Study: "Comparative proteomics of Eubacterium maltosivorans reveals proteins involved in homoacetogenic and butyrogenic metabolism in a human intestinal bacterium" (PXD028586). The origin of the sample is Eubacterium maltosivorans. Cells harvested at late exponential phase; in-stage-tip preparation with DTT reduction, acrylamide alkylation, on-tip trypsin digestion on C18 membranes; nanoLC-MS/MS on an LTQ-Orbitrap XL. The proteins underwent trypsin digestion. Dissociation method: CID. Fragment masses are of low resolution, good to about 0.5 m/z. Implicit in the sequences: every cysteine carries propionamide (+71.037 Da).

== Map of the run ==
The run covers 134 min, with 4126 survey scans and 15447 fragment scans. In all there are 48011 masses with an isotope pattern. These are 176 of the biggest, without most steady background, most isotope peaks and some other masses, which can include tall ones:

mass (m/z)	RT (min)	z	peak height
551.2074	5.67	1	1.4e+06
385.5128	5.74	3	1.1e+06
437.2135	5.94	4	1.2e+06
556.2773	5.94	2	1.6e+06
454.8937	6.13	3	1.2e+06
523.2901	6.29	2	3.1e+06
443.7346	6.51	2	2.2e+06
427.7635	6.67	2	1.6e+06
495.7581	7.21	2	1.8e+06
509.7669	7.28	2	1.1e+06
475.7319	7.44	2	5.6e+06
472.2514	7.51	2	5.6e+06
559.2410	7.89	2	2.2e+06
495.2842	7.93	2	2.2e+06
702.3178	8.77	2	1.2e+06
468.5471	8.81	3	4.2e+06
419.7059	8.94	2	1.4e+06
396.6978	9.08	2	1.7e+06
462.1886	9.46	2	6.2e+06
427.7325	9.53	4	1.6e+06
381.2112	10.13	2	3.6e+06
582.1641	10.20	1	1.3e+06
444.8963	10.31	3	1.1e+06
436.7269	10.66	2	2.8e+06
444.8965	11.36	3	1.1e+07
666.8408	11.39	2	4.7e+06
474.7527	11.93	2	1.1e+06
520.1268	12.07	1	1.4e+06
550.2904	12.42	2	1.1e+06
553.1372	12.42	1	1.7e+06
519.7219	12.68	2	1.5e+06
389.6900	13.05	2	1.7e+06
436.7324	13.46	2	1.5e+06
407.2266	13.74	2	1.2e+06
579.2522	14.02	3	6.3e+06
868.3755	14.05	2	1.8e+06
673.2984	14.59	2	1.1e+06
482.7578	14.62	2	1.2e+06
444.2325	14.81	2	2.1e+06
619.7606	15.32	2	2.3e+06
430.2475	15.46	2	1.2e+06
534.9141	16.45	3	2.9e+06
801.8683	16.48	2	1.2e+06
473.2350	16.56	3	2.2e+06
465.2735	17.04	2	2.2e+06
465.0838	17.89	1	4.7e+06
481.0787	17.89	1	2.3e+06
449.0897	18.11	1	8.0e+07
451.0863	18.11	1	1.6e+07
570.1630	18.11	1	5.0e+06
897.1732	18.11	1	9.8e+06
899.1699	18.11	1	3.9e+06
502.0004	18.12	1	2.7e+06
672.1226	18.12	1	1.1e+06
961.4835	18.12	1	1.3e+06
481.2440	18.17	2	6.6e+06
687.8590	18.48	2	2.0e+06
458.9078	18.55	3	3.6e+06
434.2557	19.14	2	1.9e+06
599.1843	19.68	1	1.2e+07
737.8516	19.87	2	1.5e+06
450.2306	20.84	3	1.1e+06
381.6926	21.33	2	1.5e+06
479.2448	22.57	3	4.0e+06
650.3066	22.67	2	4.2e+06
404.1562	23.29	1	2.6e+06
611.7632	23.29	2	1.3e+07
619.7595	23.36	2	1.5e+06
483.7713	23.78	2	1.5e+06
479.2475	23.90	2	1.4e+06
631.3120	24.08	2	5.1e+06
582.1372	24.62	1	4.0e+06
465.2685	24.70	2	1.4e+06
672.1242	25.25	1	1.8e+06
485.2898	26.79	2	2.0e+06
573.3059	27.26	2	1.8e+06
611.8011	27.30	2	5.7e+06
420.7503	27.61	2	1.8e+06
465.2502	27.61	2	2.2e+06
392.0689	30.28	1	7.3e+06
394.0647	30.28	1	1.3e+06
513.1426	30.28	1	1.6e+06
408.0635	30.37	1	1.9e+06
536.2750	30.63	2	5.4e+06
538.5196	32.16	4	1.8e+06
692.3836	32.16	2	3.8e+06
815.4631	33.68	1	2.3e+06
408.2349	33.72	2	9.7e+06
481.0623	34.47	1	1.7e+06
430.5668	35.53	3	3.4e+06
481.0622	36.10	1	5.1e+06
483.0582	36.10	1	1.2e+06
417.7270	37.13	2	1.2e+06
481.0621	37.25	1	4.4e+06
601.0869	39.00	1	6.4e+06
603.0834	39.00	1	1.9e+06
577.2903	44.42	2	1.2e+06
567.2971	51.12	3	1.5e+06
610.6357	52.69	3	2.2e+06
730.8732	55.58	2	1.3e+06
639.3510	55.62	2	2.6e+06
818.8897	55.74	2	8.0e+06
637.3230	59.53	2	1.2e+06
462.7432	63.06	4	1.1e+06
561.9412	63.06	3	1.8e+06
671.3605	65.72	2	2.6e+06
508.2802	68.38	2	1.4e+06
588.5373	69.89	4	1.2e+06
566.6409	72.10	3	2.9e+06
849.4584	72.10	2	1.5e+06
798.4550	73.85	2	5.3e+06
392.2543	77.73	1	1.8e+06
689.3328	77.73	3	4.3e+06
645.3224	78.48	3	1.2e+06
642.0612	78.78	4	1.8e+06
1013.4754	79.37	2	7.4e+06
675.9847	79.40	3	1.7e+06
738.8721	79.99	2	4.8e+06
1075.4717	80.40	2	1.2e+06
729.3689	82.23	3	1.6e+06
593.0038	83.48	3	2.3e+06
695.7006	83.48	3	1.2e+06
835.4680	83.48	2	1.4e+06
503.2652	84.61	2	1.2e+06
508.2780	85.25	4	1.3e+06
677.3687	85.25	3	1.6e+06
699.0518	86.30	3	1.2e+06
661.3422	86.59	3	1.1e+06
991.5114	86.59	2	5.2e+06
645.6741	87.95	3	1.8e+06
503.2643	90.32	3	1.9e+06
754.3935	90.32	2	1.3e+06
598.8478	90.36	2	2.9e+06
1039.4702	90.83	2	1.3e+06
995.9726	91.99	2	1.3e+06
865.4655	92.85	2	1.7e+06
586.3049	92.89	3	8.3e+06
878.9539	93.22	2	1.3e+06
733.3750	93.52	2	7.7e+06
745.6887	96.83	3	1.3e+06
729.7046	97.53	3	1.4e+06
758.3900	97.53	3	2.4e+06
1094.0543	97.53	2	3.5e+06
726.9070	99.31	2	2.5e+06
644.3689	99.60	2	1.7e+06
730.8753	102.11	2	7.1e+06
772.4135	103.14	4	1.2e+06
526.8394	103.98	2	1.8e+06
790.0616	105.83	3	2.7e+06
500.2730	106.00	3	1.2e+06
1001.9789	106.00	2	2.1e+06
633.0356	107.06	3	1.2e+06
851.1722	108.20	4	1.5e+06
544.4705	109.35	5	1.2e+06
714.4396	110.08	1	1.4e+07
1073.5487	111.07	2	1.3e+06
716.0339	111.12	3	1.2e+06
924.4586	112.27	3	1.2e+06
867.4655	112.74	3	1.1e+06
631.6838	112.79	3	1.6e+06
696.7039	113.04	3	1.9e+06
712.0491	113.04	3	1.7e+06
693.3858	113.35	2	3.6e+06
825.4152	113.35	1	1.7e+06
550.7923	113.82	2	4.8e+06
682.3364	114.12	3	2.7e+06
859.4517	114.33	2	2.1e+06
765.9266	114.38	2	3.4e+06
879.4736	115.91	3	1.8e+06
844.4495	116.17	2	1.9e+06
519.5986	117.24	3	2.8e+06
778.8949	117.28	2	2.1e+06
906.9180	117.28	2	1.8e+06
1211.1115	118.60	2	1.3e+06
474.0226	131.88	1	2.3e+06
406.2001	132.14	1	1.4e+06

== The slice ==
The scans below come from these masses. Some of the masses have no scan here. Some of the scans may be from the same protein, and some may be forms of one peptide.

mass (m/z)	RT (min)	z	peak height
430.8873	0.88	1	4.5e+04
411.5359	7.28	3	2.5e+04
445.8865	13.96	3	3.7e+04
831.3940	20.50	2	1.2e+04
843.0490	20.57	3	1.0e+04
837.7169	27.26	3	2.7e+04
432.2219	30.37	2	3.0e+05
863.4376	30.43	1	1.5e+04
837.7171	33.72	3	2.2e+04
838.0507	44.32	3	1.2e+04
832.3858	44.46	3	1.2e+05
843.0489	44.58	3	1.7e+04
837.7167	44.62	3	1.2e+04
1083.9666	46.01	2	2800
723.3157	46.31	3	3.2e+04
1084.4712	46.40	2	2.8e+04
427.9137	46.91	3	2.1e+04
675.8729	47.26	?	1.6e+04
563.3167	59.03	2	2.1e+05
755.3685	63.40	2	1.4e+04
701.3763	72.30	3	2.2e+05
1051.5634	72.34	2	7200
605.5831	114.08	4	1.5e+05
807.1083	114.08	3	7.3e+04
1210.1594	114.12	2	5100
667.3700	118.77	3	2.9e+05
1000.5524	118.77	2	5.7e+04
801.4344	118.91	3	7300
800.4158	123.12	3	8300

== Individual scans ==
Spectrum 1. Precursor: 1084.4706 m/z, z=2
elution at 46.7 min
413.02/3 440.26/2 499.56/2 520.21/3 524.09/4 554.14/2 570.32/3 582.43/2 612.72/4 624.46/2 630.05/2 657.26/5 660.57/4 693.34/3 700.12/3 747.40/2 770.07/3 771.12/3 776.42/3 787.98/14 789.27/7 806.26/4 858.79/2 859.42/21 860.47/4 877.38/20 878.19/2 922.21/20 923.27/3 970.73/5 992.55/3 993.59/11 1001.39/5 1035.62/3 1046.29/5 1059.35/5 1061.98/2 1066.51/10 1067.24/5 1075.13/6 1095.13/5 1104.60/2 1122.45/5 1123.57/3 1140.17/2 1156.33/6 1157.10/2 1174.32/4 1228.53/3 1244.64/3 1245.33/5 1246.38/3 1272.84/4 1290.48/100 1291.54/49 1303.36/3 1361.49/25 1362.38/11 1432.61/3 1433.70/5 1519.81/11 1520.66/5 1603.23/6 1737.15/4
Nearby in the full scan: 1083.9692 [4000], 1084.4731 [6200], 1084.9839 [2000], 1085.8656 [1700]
Annotation:
- 922.21: y8
- 993.59: y9
- 1122.45: y10
- 1290.48: y12
- 1361.49: y13
- 1432.61: y14
- 1519.81: y15
- 806.26: b8
- 877.38: b9
- 1174.32: b12
- 1245.33: b13
- 413.02: b4-NH3
- 789.27: b8-NH3
- 859.42: b9-H2O
- 1156.33: b12-H2O
- 1228.53: b13-NH3
- 878.19: b9 M+1
- 923.27: y8 M+1
- 1123.57: y10 M+1
- 1246.38: b13 M+1
- 1291.54: y12 M+1
- 1362.38: y13 M+1
- 1520.66: y15 M+1
Likeliest peptide: QVMASMSAAPAEAPSCACGDK at M+1 (fairly high, 90%)
Protein: Propanediol dehydratase small subunit PduE (pduE, A0A4V1GM22)

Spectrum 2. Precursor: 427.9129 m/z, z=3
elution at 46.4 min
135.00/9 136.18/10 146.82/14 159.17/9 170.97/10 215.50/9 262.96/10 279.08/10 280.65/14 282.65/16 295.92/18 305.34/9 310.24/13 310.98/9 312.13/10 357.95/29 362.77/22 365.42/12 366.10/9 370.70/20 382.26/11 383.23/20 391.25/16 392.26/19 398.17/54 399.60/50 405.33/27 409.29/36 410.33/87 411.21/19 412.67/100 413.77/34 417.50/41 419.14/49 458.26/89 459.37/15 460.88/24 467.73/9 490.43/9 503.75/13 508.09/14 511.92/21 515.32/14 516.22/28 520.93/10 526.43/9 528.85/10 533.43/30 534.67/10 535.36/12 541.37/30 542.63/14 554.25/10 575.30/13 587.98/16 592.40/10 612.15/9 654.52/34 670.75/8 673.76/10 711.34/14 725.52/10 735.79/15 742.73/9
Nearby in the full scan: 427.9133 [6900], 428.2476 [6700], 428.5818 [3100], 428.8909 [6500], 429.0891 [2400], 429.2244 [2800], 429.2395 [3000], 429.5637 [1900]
Annotation: none made
Likeliest peptide: unknown

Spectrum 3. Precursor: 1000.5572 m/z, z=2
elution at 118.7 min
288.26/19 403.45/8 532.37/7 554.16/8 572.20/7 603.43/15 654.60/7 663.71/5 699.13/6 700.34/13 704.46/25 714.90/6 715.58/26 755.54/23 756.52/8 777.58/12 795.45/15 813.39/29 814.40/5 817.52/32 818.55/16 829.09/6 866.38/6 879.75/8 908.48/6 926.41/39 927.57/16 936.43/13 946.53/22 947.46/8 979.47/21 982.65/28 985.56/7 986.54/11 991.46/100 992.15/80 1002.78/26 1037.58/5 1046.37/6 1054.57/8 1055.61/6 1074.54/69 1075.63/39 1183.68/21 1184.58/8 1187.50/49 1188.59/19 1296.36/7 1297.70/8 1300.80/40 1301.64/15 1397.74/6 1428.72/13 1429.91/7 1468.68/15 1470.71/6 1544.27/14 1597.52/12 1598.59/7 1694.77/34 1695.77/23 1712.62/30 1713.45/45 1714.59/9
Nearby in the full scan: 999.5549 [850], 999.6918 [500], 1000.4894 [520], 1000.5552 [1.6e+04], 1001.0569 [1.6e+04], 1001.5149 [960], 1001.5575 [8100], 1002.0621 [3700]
Annotation:
- 288.26: y2
- 403.45: y3
- 532.37: y4
- 603.43: y5
- 704.46: y6
- 817.52: y7
- 946.53: y8
- 1074.54: y10
- 1187.50: y11
- 1300.80: y12
- 1428.72: y13
- 714.90: y13^2+
- 829.09: y15^2+
- 879.75: y16^2+
- 936.43: y17^2+
- 572.20: b5
- 700.34: b6
- 813.39: b7
- 926.41: b8
- 1054.57: b10
- 1183.68: b11
- 1397.74: b13
- 1468.68: b14
- 985.56: y9-H2O
- 986.54: y9-NH3
- 554.16: b5-H2O
- 795.45: b7-H2O
- 908.48: b8-H2O
- 979.47: b9-H2O
- 1037.58: b10-NH3
- 1694.77: b16-H2O
- 991.46: parent-H2O^2+
- 814.40: b7 M+1
- 818.55: y7 M+1
- 927.57: b8 M+1
- 947.46: y8 M+1
- 1055.61: b10 M+1
- 1075.63: y10 M+1
- 1184.58: b11 M+1
- 1188.59: y11 M+1
- 1301.64: y12 M+1
- 1429.91: y13 M+1
- 1695.77: b16-H2O M+1
Likeliest peptide: ELTLDKLLAGELTAEDLR (high, 99%)
Protein: Propanediol dehydratase small subunit PduE (pduE, A0A4V1GM22)

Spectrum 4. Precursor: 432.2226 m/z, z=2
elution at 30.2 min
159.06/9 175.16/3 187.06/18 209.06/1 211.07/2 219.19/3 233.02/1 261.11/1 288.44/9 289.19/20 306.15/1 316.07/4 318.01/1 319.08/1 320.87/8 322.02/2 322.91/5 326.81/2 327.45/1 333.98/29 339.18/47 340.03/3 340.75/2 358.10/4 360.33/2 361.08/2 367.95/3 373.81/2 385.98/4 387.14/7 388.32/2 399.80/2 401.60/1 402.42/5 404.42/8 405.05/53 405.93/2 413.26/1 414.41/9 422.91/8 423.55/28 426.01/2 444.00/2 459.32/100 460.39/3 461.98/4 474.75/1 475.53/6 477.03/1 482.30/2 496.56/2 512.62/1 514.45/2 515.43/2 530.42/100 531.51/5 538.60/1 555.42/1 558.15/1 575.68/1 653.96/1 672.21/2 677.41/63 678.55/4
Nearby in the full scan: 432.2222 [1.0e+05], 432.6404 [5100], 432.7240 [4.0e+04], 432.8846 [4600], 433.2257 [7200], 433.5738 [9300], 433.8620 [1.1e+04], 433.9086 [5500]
Annotation:
- 175.16: y1
- 288.44: y2
- 402.42: y3
- 459.32: y4
- 530.42: y5
- 677.41: y6
- 339.18: y6^2+
- 187.06: b2
- 333.98: b3
- 405.05: b4
- 316.07: b3-H2O
- 387.14: b4-H2O
- 159.06: a2
- 423.55: parent-H2O^2+
- 388.32: b4-H2O M+1
- 405.93: b4 M+1
- 460.39: y4 M+1
- 531.51: y5 M+1
- 678.55: y6 M+1
Likeliest peptide: DAFAGNLR (high, 99%)
Protein: Propanediol dehydratase small subunit PduE (pduE, A0A4V1GM22)

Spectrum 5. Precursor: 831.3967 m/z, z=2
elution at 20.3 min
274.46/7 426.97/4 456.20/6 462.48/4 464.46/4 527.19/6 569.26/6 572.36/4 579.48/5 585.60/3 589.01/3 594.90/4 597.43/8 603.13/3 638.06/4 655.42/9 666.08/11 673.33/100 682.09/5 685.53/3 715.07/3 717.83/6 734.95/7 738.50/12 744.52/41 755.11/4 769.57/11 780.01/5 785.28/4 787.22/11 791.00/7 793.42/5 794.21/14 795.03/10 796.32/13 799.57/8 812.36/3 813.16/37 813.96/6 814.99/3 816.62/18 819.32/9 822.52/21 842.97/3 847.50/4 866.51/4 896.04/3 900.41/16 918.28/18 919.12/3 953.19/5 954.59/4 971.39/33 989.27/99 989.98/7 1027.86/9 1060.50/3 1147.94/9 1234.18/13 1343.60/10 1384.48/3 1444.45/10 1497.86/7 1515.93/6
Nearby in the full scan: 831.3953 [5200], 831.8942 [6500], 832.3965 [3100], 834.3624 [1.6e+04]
Annotation:
- 744.52: y7
- 989.27: y9
- 1060.50: y10
- 738.50: y14^2+
- 918.28: b9
- 1343.60: b13
- 1444.45: b14
- 900.41: b9-H2O
- 971.39: b10-H2O
- 819.32: a8
- 655.42: b7-H2O or y6-H2O
- 673.33: y6 or b7
- 822.52: parent-H2O^2+
- 919.12: b9 M+1
Likeliest peptide: DALQSSACAAPEQTAK (high, 99%)
Protein: Flavoprotein (CPZ25_010680, A0A4P9C8F1)

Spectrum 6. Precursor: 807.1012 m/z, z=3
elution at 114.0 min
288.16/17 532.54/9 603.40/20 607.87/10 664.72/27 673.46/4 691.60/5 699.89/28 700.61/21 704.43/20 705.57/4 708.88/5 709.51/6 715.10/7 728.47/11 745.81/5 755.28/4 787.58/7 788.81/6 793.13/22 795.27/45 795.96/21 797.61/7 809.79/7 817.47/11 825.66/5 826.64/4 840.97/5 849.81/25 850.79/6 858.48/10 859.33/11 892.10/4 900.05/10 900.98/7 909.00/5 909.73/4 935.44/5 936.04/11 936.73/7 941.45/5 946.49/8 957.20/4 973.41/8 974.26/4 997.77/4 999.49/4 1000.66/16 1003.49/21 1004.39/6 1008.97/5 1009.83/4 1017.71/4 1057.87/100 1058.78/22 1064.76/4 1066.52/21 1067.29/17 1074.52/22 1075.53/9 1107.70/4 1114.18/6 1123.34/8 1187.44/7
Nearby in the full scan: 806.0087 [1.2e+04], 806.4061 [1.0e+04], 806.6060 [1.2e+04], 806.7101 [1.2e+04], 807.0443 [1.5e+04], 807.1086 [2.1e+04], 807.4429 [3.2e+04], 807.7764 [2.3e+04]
Compared with scan 3, this peptide measures about 419.18 Da heavier. Recurring here: that scan's y2, y5, y6, y7, y8, y10 and y13^2+.
Annotation:
- 288.16: y2
- 603.40: y5
- 704.43: y6
- 817.47: y7
- 946.49: y8
- 1003.49: y9
- 1074.52: y10
- 715.10: y13^2+
- 1000.66: y18^2+
- 1064.76: y19^2+
- 673.46: b11^2+
- 708.88: b12^2+
- 909.00: b16^2+
- 1008.97: b18^2+
- 1066.52: b19^2+
- 1123.34: b20^2+
- 973.41: b8-H2O
- 607.87: b10-H2O^2+
- 699.89: b12-H2O^2+
- 728.47: b13-H2O^2+
- 793.13: b14-H2O^2+
- 900.05: b16-H2O^2+
- 1057.87: b19-H2O^2+
- 858.48: b7-H2O or b15^2+
- 705.57: y6 M+1
- 974.26: b8-H2O M+1
- 1004.39: y9 M+1
- 1075.53: y10 M+1
Likeliest peptide: QYKELTLDKLLAGELTAEDLR (fairly high, 90%)
Protein: Propanediol dehydratase small subunit PduE (pduE, A0A4V1GM22)

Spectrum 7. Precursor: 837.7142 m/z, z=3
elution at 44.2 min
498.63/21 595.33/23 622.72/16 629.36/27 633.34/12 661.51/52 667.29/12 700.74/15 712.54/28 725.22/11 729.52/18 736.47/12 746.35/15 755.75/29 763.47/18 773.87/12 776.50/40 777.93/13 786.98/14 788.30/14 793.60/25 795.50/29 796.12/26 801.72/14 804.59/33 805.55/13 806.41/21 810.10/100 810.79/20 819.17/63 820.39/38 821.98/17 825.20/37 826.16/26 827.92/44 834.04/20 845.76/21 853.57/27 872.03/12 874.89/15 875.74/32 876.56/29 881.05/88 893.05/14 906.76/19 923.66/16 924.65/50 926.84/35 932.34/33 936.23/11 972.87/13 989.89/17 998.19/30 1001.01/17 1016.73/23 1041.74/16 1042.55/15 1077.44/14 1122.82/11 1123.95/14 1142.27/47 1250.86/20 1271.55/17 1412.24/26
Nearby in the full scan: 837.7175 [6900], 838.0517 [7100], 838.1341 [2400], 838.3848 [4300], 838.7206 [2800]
Annotation:
- 661.51: y12^2+
- 810.10: y15^2+
- 881.05: y17^2+
- 924.65: y18^2+
- 998.19: y19^2+
- 1041.74: y20^2+
- 1077.44: y21^2+
- 1142.27: y22^2+
- 629.36: y6-H2O
- 845.76: y16^2+ or b17^2+
Likeliest peptide: QVMASM(+15.99)SAAPAEAPSCACGDKVTK (medium, 65%); alternatively QVM(+15.99)ASMSAAPAEAPSCACGDKVTK (very low, 25%)
The site of the modification is ambiguous.
Protein: Propanediol dehydratase small subunit PduE (pduE, A0A4V1GM22)

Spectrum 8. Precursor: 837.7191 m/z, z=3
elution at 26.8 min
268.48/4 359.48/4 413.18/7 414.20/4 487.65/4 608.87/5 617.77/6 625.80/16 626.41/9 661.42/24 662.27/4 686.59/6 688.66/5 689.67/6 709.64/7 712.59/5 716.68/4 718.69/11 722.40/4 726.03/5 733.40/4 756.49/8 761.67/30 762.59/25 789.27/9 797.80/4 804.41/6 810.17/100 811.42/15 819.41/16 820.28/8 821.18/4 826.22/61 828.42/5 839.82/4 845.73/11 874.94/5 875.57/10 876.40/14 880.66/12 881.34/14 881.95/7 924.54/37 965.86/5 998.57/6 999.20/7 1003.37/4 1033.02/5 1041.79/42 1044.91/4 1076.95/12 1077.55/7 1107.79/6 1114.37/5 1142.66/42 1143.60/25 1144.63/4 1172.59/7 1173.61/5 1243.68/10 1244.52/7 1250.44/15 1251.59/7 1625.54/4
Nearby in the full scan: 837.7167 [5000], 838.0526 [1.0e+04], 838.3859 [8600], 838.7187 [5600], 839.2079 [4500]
Annotation:
- 1250.44: y11
- 625.80: y11^2+
- 661.42: y12^2+
- 726.03: y13^2+
- 761.67: y14^2+
- 810.17: y15^2+
- 881.34: y17^2+
- 924.54: y18^2+
- 1041.79: y20^2+
- 1076.95: y21^2+
- 718.69: y21^3+
- 1142.66: y22^2+
- 413.18: b4-NH3
- 733.40: b7-H2O
- 876.40: b9-NH3
- 1172.59: b12-H2O
- 1243.68: b13-H2O
- 845.73: y16^2+ or b17^2+
- 875.57: y8-NH3 or b9-H2O
- 1173.61: b12-H2O M+1
- 1251.59: y11 M+1
Likeliest peptide: QVMASM(+15.99)SAAPAEAPSCACGDKVTK (high, 98%)
Protein: Propanediol dehydratase small subunit PduE (pduE, A0A4V1GM22)

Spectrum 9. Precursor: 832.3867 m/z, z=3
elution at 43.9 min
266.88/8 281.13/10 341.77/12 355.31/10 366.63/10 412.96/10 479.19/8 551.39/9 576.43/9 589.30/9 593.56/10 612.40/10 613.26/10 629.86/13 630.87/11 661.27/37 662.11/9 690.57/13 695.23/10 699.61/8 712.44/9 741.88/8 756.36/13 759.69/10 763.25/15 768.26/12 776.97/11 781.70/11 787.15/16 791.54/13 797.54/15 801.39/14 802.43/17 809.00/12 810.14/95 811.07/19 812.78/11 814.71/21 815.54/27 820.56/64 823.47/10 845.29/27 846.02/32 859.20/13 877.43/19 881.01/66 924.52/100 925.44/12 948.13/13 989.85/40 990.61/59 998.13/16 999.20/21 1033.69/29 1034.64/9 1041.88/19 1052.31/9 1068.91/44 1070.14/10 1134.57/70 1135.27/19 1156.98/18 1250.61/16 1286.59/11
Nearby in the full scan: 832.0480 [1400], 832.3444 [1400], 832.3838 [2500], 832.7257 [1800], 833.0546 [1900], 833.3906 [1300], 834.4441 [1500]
Against scan 8, the neutral mass is about 16.00 Da lighter. Recurring here: scan 8's y11, y12^2+, y15^2+, y17^2+ and y18^2+. Moved by the same mass, divided by the ion's charge: scan 8's y20^2+ to 1033.69, y21^2+ to 1068.91, y22^2+ to 1134.57.
Annotation:
- 1250.61: y11
- 661.27: y12^2+
- 810.14: y15^2+
- 845.29: y16^2+
- 881.01: y17^2+
- 924.52: y18^2+
- 989.85: y19^2+
- 1033.69: y20^2+
- 1068.91: y21^2+
- 1134.57: y22^2+
- 877.43: b9
- 802.43: b16^2+
Likeliest peptide: QVMASMSAAPAEAPSCACGDKVTK (fairly high, 90%)
Protein: Propanediol dehydratase small subunit PduE (pduE, A0A4V1GM22)

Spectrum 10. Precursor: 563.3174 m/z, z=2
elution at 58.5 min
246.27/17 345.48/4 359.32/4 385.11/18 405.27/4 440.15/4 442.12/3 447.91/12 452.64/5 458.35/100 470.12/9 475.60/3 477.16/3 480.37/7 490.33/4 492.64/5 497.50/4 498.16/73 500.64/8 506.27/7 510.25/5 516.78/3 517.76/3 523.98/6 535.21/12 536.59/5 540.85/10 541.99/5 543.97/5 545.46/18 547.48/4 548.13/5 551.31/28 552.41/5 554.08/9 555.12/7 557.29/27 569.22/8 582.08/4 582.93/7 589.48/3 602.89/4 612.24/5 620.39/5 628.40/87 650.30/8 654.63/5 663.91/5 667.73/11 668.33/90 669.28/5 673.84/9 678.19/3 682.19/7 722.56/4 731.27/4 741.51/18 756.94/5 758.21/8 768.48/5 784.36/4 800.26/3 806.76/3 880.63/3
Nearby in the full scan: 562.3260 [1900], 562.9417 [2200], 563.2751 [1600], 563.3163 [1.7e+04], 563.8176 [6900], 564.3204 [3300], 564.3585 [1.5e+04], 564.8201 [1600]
Annotation:
- 246.27: y2
- 458.35: y4
- 557.29: y5
- 628.40: y6
- 741.51: y7
- 385.11: b4
- 498.16: b5
- 569.22: b6
- 668.33: b7
- 480.37: b5-H2O
- 551.31: b6-H2O
- 650.30: b7-H2O
- 554.08: parent-H2O^2+
- 552.41: b6-H2O M+1
- 669.28: b7 M+1
Likeliest peptide: AAELIAVPDAR (high, 99%)
Protein: Propanediol dehydratase small subunit PduE (pduE, A0A4V1GM22)

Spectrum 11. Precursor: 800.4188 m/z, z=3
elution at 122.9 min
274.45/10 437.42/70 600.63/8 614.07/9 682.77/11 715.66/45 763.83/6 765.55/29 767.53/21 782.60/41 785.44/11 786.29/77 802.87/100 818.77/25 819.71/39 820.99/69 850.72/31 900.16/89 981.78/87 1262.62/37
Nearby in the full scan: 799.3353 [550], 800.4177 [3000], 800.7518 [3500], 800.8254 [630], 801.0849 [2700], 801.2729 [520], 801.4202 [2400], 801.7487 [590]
Annotation:
- 274.45: y2
- 437.42: y3
- 600.63: y4
- 715.66: b14^2+
- 786.29: b16^2+
Likeliest peptide: TQYNAPISAALVAEAAEVYYVR (low, 60%); alternatively something unlisted (low, 40%)
Protein: Propanediol dehydratase small subunit PduE (pduE, A0A4V1GM22), if the peptide is right

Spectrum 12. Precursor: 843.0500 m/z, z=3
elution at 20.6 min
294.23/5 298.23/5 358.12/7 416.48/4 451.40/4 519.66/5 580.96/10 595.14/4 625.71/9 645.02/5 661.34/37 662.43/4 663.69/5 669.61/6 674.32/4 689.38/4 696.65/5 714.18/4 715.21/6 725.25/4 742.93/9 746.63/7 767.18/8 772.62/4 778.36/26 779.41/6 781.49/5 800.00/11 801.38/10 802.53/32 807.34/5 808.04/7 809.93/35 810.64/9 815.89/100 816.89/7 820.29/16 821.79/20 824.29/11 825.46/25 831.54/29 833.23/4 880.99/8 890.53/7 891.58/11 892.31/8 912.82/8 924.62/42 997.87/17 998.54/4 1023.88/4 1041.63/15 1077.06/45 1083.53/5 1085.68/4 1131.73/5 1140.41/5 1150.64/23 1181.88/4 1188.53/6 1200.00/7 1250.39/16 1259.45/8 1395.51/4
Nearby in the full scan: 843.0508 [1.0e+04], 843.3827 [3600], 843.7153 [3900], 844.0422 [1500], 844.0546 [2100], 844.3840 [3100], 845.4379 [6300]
Against scan 8, the neutral mass is about 15.99 Da heavier. The peaks in common include that scan's y11, y11^2+, y12^2+, y15^2+, y17^2+, y18^2+, y20^2+ and y21^2+. Moved by the same mass, divided by the ion's charge: that scan's y22^2+ to 1150.64.
Annotation:
- 892.31: y8
- 1250.39: y11
- 625.71: y11^2+
- 661.34: y12^2+
- 809.93: y15^2+
- 880.99: y17^2+
- 924.62: y18^2+
- 997.87: y19^2+
- 1041.63: y20^2+
- 1077.06: y21^2+
- 1150.64: y22^2+
- 1200.00: y23^2+
- 767.18: b7
- 1140.41: b22^2+
- 820.29: b8-H2O
- 1259.45: b13-H2O
Likeliest peptide: QVM(+15.99)ASM(+15.99)SAAPAEAPSCACGDKVTK (high, 99%)
Protein: Propanediol dehydratase small subunit PduE (pduE, A0A4V1GM22)

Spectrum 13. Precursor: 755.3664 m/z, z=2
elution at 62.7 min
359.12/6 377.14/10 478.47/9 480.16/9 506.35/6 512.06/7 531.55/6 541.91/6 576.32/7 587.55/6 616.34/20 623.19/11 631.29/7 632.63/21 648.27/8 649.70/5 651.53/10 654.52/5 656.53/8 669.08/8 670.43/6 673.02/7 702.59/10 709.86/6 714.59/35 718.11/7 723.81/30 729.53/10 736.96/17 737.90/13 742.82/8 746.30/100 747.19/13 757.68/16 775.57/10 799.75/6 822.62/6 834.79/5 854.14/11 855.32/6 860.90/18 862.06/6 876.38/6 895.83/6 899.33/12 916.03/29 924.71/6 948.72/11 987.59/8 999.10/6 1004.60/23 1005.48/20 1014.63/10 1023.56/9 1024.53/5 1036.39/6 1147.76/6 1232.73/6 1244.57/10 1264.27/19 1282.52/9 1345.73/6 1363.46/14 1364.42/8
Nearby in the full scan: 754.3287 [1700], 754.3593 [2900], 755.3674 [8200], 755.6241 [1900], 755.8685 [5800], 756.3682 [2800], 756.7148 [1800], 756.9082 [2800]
Annotation:
- 616.34: y5
- 729.53: y6
- 1004.60: y8
- 631.29: y10^2+
- 377.14: b3
- 506.35: b4
- 1023.56: b8
- 1363.46: b11
- 987.59: y8-NH3
- 1244.57: y10-NH3
- 746.30: parent-H2O^2+
- 1024.53: b8 M+1
- 1364.42: b11 M+1
Likeliest peptide: M(+15.99)TQEQM(+15.99)LEQIVK (high, 99%)
Protein: Propanediol dehydratase small subunit PduE (pduE, A0A4V1GM22)

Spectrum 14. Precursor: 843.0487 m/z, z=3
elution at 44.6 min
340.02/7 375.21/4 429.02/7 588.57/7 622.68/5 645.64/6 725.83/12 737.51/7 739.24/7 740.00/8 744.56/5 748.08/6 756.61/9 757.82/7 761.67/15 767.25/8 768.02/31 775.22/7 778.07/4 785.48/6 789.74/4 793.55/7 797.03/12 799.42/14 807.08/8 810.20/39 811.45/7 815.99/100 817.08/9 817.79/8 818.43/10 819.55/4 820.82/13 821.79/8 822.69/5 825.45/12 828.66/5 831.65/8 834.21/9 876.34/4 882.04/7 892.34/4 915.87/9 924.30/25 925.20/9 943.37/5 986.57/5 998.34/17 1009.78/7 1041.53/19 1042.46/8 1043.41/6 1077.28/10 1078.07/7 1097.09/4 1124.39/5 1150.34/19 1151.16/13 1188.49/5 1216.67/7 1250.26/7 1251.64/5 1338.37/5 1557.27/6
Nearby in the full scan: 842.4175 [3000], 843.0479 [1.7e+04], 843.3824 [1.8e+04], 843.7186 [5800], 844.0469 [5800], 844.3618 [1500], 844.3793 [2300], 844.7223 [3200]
Same precursor as scan 12, but 24 min later. Shared peaks include scan 12's b7, y15^2+, y18^2+, y19^2+, y20^2+ and y22^2+.
Annotation:
- 725.83: y13^2+
- 810.20: y15^2+
- 924.30: y18^2+
- 998.34: y19^2+
- 1041.53: y20^2+
- 1150.34: y22^2+
- 375.21: b3
- 767.25: b7
- 818.43: b16^2+
- 1188.49: b12-H2O
- 761.67: y14^2+ or y22-H2O^3+
- 915.87: y18-H2O^2+ or y18-NH3^2+
- 1077.28: y21^2+ or b11
Likeliest peptide: QVM(+15.99)ASM(+15.99)SAAPAEAPSCACGDKVTK (high, 99%)
Protein: Propanediol dehydratase small subunit PduE (pduE, A0A4V1GM22)

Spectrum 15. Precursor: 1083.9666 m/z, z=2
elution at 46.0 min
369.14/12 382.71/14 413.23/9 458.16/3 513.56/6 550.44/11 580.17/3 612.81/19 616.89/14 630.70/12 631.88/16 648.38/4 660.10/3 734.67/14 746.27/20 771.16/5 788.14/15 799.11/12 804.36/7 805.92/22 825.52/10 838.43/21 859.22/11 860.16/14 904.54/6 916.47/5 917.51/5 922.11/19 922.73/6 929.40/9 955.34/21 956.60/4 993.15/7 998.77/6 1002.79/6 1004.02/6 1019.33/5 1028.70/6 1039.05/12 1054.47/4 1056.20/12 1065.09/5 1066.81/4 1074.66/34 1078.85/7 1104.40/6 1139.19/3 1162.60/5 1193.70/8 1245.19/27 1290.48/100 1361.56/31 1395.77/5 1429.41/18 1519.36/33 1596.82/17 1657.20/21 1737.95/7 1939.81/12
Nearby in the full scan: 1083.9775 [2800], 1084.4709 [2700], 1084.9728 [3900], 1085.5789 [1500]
Annotation:
- 922.11: y8
- 993.15: y9
- 1290.48: y12
- 1361.56: y13
- 1519.36: y15
- 904.54: y18^2+
- 1939.81: y19
- 805.92: b8
- 1245.19: b13
- 1429.41: b15
- 1104.40: y10-H2O
- 788.14: b8-H2O
- 859.22: b9-H2O
- 860.16: b9-NH3
- 1074.66: parent-H2O^2+
Likeliest peptide: QVMASMSAAPAEAPSCACGDK (high, 99%)
Protein: Propanediol dehydratase small subunit PduE (pduE, A0A4V1GM22)

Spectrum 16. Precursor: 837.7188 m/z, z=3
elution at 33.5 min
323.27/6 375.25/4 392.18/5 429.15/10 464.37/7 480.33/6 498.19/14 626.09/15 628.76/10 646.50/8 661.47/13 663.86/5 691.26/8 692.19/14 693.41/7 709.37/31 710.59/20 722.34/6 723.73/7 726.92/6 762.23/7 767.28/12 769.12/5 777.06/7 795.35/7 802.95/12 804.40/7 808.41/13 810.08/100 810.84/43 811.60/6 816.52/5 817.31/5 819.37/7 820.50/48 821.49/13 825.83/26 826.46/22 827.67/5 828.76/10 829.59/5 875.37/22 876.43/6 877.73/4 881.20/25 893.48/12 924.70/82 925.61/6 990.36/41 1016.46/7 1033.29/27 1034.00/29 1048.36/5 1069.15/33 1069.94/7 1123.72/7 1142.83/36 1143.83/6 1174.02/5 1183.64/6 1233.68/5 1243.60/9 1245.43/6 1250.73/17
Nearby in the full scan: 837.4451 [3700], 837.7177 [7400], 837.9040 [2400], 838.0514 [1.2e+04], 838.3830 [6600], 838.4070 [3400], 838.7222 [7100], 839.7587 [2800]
The same precursor as scan 8, but 7 min later. A modification may sit on another residue here, which would move the fragments between the two sites. Shared peaks include scan 8's y11, y11^2+, y12^2+, y15^2+, y17^2+, y18^2+ and y22^2+.
Annotation:
- 1250.73: y11
- 626.09: y11^2+
- 661.47: y12^2+
- 810.08: y15^2+
- 881.20: y17^2+
- 924.70: y18^2+
- 1069.15: y21^2+
- 1142.83: y22^2+
- 375.25: b3
- 893.48: b9
- 429.15: b4-NH3
- 1243.60: b13-H2O
- 875.37: b9-H2O or y8-NH3
- 990.36: y19^2+ or b10
Likeliest peptide: QVM(+15.99)ASMSAAPAEAPSCACGDKVTK (fairly high, 90%)
Protein: Propanediol dehydratase small subunit PduE (pduE, A0A4V1GM22)

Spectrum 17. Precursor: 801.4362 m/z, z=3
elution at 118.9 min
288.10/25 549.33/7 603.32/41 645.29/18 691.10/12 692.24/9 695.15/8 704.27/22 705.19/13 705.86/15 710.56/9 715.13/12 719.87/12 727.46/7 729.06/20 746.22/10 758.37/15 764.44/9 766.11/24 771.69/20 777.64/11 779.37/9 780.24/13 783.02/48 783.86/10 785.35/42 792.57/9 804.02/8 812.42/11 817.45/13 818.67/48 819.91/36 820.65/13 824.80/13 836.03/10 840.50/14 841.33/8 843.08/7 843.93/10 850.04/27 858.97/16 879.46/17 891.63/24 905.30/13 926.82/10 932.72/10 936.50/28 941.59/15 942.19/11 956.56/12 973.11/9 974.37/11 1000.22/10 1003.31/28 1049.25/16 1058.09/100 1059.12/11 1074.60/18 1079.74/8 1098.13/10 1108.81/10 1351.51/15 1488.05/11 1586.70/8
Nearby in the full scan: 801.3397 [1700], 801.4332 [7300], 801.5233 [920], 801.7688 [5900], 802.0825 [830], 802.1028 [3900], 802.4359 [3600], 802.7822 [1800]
Relative to scan 6, the neutral mass is about 16.99 Da lighter. The peaks in common include scan 6's y2, y5, y6, y7, y9 and y13^2+. Moved by the same mass, divided by the ion's charge: that scan's b19^2+ to 1058.09.
Annotation:
- 288.10: y2
- 603.32: y5
- 704.27: y6
- 817.45: y7
- 1003.31: y9
- 715.13: y13^2+
- 879.46: y16^2+
- 645.29: b5
- 746.22: b6
- 974.37: b8
- 729.06: b13^2+
- 850.04: b15^2+
- 1058.09: b19^2+
- 719.87: b13-H2O^2+
- 891.63: b16-H2O^2+
- 705.86: b19^3+ or y13-H2O^2+
- 936.50: y17^2+ or b17^2+
- 1074.60: y10 or a9
- 705.19: y6 M+1
Likeliest peptide: (-17.03)-QYKELTLDKLLAGELTAEDLR (high, 99%)
Protein: Propanediol dehydratase small subunit PduE (pduE, A0A4V1GM22)

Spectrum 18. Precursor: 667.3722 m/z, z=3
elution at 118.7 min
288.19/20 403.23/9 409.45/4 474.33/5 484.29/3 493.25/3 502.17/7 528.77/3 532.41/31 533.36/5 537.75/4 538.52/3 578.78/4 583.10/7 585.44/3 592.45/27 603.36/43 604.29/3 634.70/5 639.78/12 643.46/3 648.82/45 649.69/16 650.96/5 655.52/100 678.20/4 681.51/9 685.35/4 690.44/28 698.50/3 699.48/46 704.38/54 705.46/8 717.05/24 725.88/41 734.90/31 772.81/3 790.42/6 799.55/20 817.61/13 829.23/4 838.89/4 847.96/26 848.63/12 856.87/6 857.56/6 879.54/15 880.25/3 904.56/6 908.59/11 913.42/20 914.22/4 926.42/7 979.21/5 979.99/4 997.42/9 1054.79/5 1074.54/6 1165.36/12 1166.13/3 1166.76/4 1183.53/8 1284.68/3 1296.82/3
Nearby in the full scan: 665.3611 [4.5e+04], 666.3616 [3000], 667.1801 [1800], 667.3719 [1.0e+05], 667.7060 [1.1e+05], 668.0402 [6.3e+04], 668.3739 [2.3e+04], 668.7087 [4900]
The same neutral mass as scan 3, in a different charge state and at about the same time. The peaks in common include scan 3's y3, y4, y5, y6, y7, y10, y15^2+ and y16^2+.
Annotation:
- 288.19: y2
- 403.23: y3
- 532.41: y4
- 603.36: y5
- 704.38: y6
- 817.61: y7
- 1074.54: y10
- 537.75: y10^2+
- 650.96: y12^2+
- 829.23: y15^2+
- 879.54: y16^2+
- 1183.53: b11
- 592.45: b11^2+
- 1296.82: b12
- 648.82: b12^2+
- 699.48: b13^2+
- 734.90: b14^2+
- 913.42: b17^2+
- 908.59: b8-H2O
- 690.44: b13-H2O^2+
- 725.88: b14-H2O^2+
- 790.42: b15-H2O^2+
- 847.96: b16-H2O^2+
- 799.55: b15^2+ or y7-H2O
- 533.36: y4 M+1
- 604.29: y5 M+1
- 705.46: y6 M+1
Likeliest peptide: ELTLDKLLAGELTAEDLR (high, 99%)
Protein: Propanediol dehydratase small subunit PduE (pduE, A0A4V1GM22)

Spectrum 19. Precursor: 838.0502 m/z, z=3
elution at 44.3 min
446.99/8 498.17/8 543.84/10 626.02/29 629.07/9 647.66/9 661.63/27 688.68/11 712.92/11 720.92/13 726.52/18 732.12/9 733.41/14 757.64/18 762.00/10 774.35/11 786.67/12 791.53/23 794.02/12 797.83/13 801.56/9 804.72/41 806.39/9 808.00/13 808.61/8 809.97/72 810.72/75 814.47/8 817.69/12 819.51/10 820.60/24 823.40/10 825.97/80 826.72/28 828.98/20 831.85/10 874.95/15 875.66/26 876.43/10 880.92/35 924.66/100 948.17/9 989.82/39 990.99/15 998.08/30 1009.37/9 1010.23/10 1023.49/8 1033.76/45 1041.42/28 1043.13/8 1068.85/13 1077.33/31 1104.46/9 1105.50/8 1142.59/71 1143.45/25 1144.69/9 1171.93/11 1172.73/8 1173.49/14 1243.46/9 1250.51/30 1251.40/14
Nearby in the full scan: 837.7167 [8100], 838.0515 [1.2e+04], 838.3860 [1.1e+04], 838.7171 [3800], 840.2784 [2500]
Annotation:
- 1250.51: y11
- 626.02: y11^2+
- 661.63: y12^2+
- 809.97: y15^2+
- 880.92: y17^2+
- 924.66: y18^2+
- 989.82: y19^2+
- 1033.76: y20^2+
- 1142.59: y22^2+
- 810.72: b16^2+
- 831.85: parent-H2O^3+
- 1251.40: y11 M+1
Likeliest peptide: QVM(+15.99)ASMSAAPAEAPSCACGDKVTK at M+1 (low, 50%); alternatively QVMASM(+15.99)SAAPAEAPSCACGDKVTK at M+1 (very low, 35%); alternatively something unlisted (very low, 15%)
The site of the modification is ambiguous.
Protein: Propanediol dehydratase small subunit PduE (pduE, A0A4V1GM22)

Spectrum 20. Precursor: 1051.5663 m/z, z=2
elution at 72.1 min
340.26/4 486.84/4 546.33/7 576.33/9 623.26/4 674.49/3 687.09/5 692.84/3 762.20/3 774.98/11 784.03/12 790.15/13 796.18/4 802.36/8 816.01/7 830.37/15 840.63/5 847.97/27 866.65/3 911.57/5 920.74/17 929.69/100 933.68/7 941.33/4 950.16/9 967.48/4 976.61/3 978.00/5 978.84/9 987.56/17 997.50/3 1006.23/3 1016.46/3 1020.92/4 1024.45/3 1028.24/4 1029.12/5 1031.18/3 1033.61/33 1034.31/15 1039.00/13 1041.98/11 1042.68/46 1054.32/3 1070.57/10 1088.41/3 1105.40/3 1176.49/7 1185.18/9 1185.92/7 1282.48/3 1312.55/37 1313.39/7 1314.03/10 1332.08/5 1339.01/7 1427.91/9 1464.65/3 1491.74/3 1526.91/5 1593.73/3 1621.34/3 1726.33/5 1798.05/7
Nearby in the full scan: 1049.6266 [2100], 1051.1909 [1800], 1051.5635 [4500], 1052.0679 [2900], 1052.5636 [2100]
Annotation:
- 576.33: y6
- 802.36: y8
- 1312.55: y12
- 1427.91: y13
- 847.97: y16^2+
- 929.69: y17^2+
- 790.15: b7
- 1526.91: b13
- 1798.05: b16
- 950.16: b17^2+
- 920.74: y17-H2O^2+
- 1282.48: b11-H2O
- 762.20: a7
- 1042.68: parent-H2O^2+
- 1313.39: y12 M+1
Likeliest peptide: EDYPIGDKRPELIISATGK (high, 99%)
Protein: Propanediol dehydratase small subunit PduE (pduE, A0A4V1GM22)

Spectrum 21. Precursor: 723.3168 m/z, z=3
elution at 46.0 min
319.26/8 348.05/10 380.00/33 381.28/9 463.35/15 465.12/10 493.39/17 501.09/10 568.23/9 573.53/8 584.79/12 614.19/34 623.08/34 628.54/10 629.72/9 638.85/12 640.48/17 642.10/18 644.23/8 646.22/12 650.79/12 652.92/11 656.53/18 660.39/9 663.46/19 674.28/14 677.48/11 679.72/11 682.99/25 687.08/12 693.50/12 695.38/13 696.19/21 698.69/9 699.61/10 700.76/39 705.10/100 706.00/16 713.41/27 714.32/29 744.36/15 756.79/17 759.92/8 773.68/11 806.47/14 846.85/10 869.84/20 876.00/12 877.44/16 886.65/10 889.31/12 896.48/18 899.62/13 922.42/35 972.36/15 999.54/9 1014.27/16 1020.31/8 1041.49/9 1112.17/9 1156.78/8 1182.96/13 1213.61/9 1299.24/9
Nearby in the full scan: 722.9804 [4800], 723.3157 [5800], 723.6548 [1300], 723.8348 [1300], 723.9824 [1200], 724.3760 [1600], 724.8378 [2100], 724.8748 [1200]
Annotation:
- 319.26: y3
- 493.39: y4
- 922.42: y8
- 646.22: y12^2+
- 869.84: y17^2+
- 1020.31: y20^2+
- 806.47: b8
- 877.44: b9
- 623.08: b13^2+
- 1156.78: b12-H2O
- 614.19: b13-H2O^2+
Likeliest peptide: QVMASMSAAPAEAPSCACGDK at M+1 (low, 60%); alternatively something unlisted (low, 40%)
Protein: Propanediol dehydratase small subunit PduE (pduE, A0A4V1GM22), if the peptide is right

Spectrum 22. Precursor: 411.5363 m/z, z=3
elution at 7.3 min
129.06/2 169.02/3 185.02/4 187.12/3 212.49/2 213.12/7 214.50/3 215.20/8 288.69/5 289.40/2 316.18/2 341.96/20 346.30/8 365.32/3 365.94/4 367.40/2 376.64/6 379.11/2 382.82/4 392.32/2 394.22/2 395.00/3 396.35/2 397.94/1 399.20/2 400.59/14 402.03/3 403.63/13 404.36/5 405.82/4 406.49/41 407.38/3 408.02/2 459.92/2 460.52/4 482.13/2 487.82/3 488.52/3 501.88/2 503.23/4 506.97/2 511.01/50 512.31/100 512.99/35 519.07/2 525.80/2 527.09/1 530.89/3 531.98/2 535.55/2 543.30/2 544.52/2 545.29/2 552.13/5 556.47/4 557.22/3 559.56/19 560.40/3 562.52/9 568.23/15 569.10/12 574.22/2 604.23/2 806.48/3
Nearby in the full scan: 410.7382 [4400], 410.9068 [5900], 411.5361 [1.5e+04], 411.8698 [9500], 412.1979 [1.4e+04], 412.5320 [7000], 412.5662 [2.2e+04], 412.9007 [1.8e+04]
Annotation: none made
Likeliest peptide: no confident match

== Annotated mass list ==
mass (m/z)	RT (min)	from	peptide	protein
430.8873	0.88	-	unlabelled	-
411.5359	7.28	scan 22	unlabelled	-
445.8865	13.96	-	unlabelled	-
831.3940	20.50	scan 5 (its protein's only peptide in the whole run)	DALQSSACAAPEQTAK	Flavoprotein (A0A4P9C8F1) (rests on one peptide)
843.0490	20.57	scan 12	QVM(+15.99)ASM(+15.99)SAAPAEAPSCACGDKVTK	pduE
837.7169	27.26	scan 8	QVMASM(+15.99)SAAPAEAPSCACGDKVTK	pduE
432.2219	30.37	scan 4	DAFAGNLR	pduE
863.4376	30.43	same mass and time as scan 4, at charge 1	DAFAGNLR	pduE
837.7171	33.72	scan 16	QVM(+15.99)ASMSAAPAEAPSCACGDKVTK	pduE
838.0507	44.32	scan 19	QVM(+15.99)ASMSAAPAEAPSCACGDKVTK at M+1 (site uncertain)	pduE
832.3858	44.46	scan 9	QVMASMSAAPAEAPSCACGDKVTK	pduE
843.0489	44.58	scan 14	QVM(+15.99)ASM(+15.99)SAAPAEAPSCACGDKVTK	pduE
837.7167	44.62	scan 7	QVMASM(+15.99)SAAPAEAPSCACGDKVTK (site uncertain)	pduE
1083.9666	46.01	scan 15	QVMASMSAAPAEAPSCACGDK	pduE
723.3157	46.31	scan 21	QVMASMSAAPAEAPSCACGDK at M+1 (uncertain)	pduE, if the peptide is right
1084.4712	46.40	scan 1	QVMASMSAAPAEAPSCACGDK at M+1	pduE
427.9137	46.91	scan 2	unlabelled	-
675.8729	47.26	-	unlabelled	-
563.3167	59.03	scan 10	AAELIAVPDAR	pduE
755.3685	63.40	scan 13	M(+15.99)TQEQM(+15.99)LEQIVK	pduE
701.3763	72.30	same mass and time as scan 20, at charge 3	EDYPIGDKRPELIISATGK	pduE
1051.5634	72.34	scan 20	EDYPIGDKRPELIISATGK	pduE
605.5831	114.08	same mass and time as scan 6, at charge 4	QYKELTLDKLLAGELTAEDLR	pduE
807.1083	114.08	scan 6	QYKELTLDKLLAGELTAEDLR	pduE
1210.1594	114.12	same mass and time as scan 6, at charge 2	QYKELTLDKLLAGELTAEDLR	pduE
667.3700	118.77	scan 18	ELTLDKLLAGELTAEDLR	pduE
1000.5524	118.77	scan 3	ELTLDKLLAGELTAEDLR	pduE
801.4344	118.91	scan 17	(-17.03)-QYKELTLDKLLAGELTAEDLR	pduE
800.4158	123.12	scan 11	TQYNAPISAALVAEAAEVYYVR (uncertain)	pduE, if the peptide is right

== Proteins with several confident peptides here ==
- Scans 1, 3, 4, 6, 7, 8, 9, 10, 12, 13, 14, 15, 16, 17, 18, 19 and 20: 8 peptides of Propanediol dehydratase small subunit PduE (pduE, A0A4V1GM22). These scans cover residues 1-76, 95-102 and 104-114 of its 169 residues. Scans 11 and 21 may belong here too.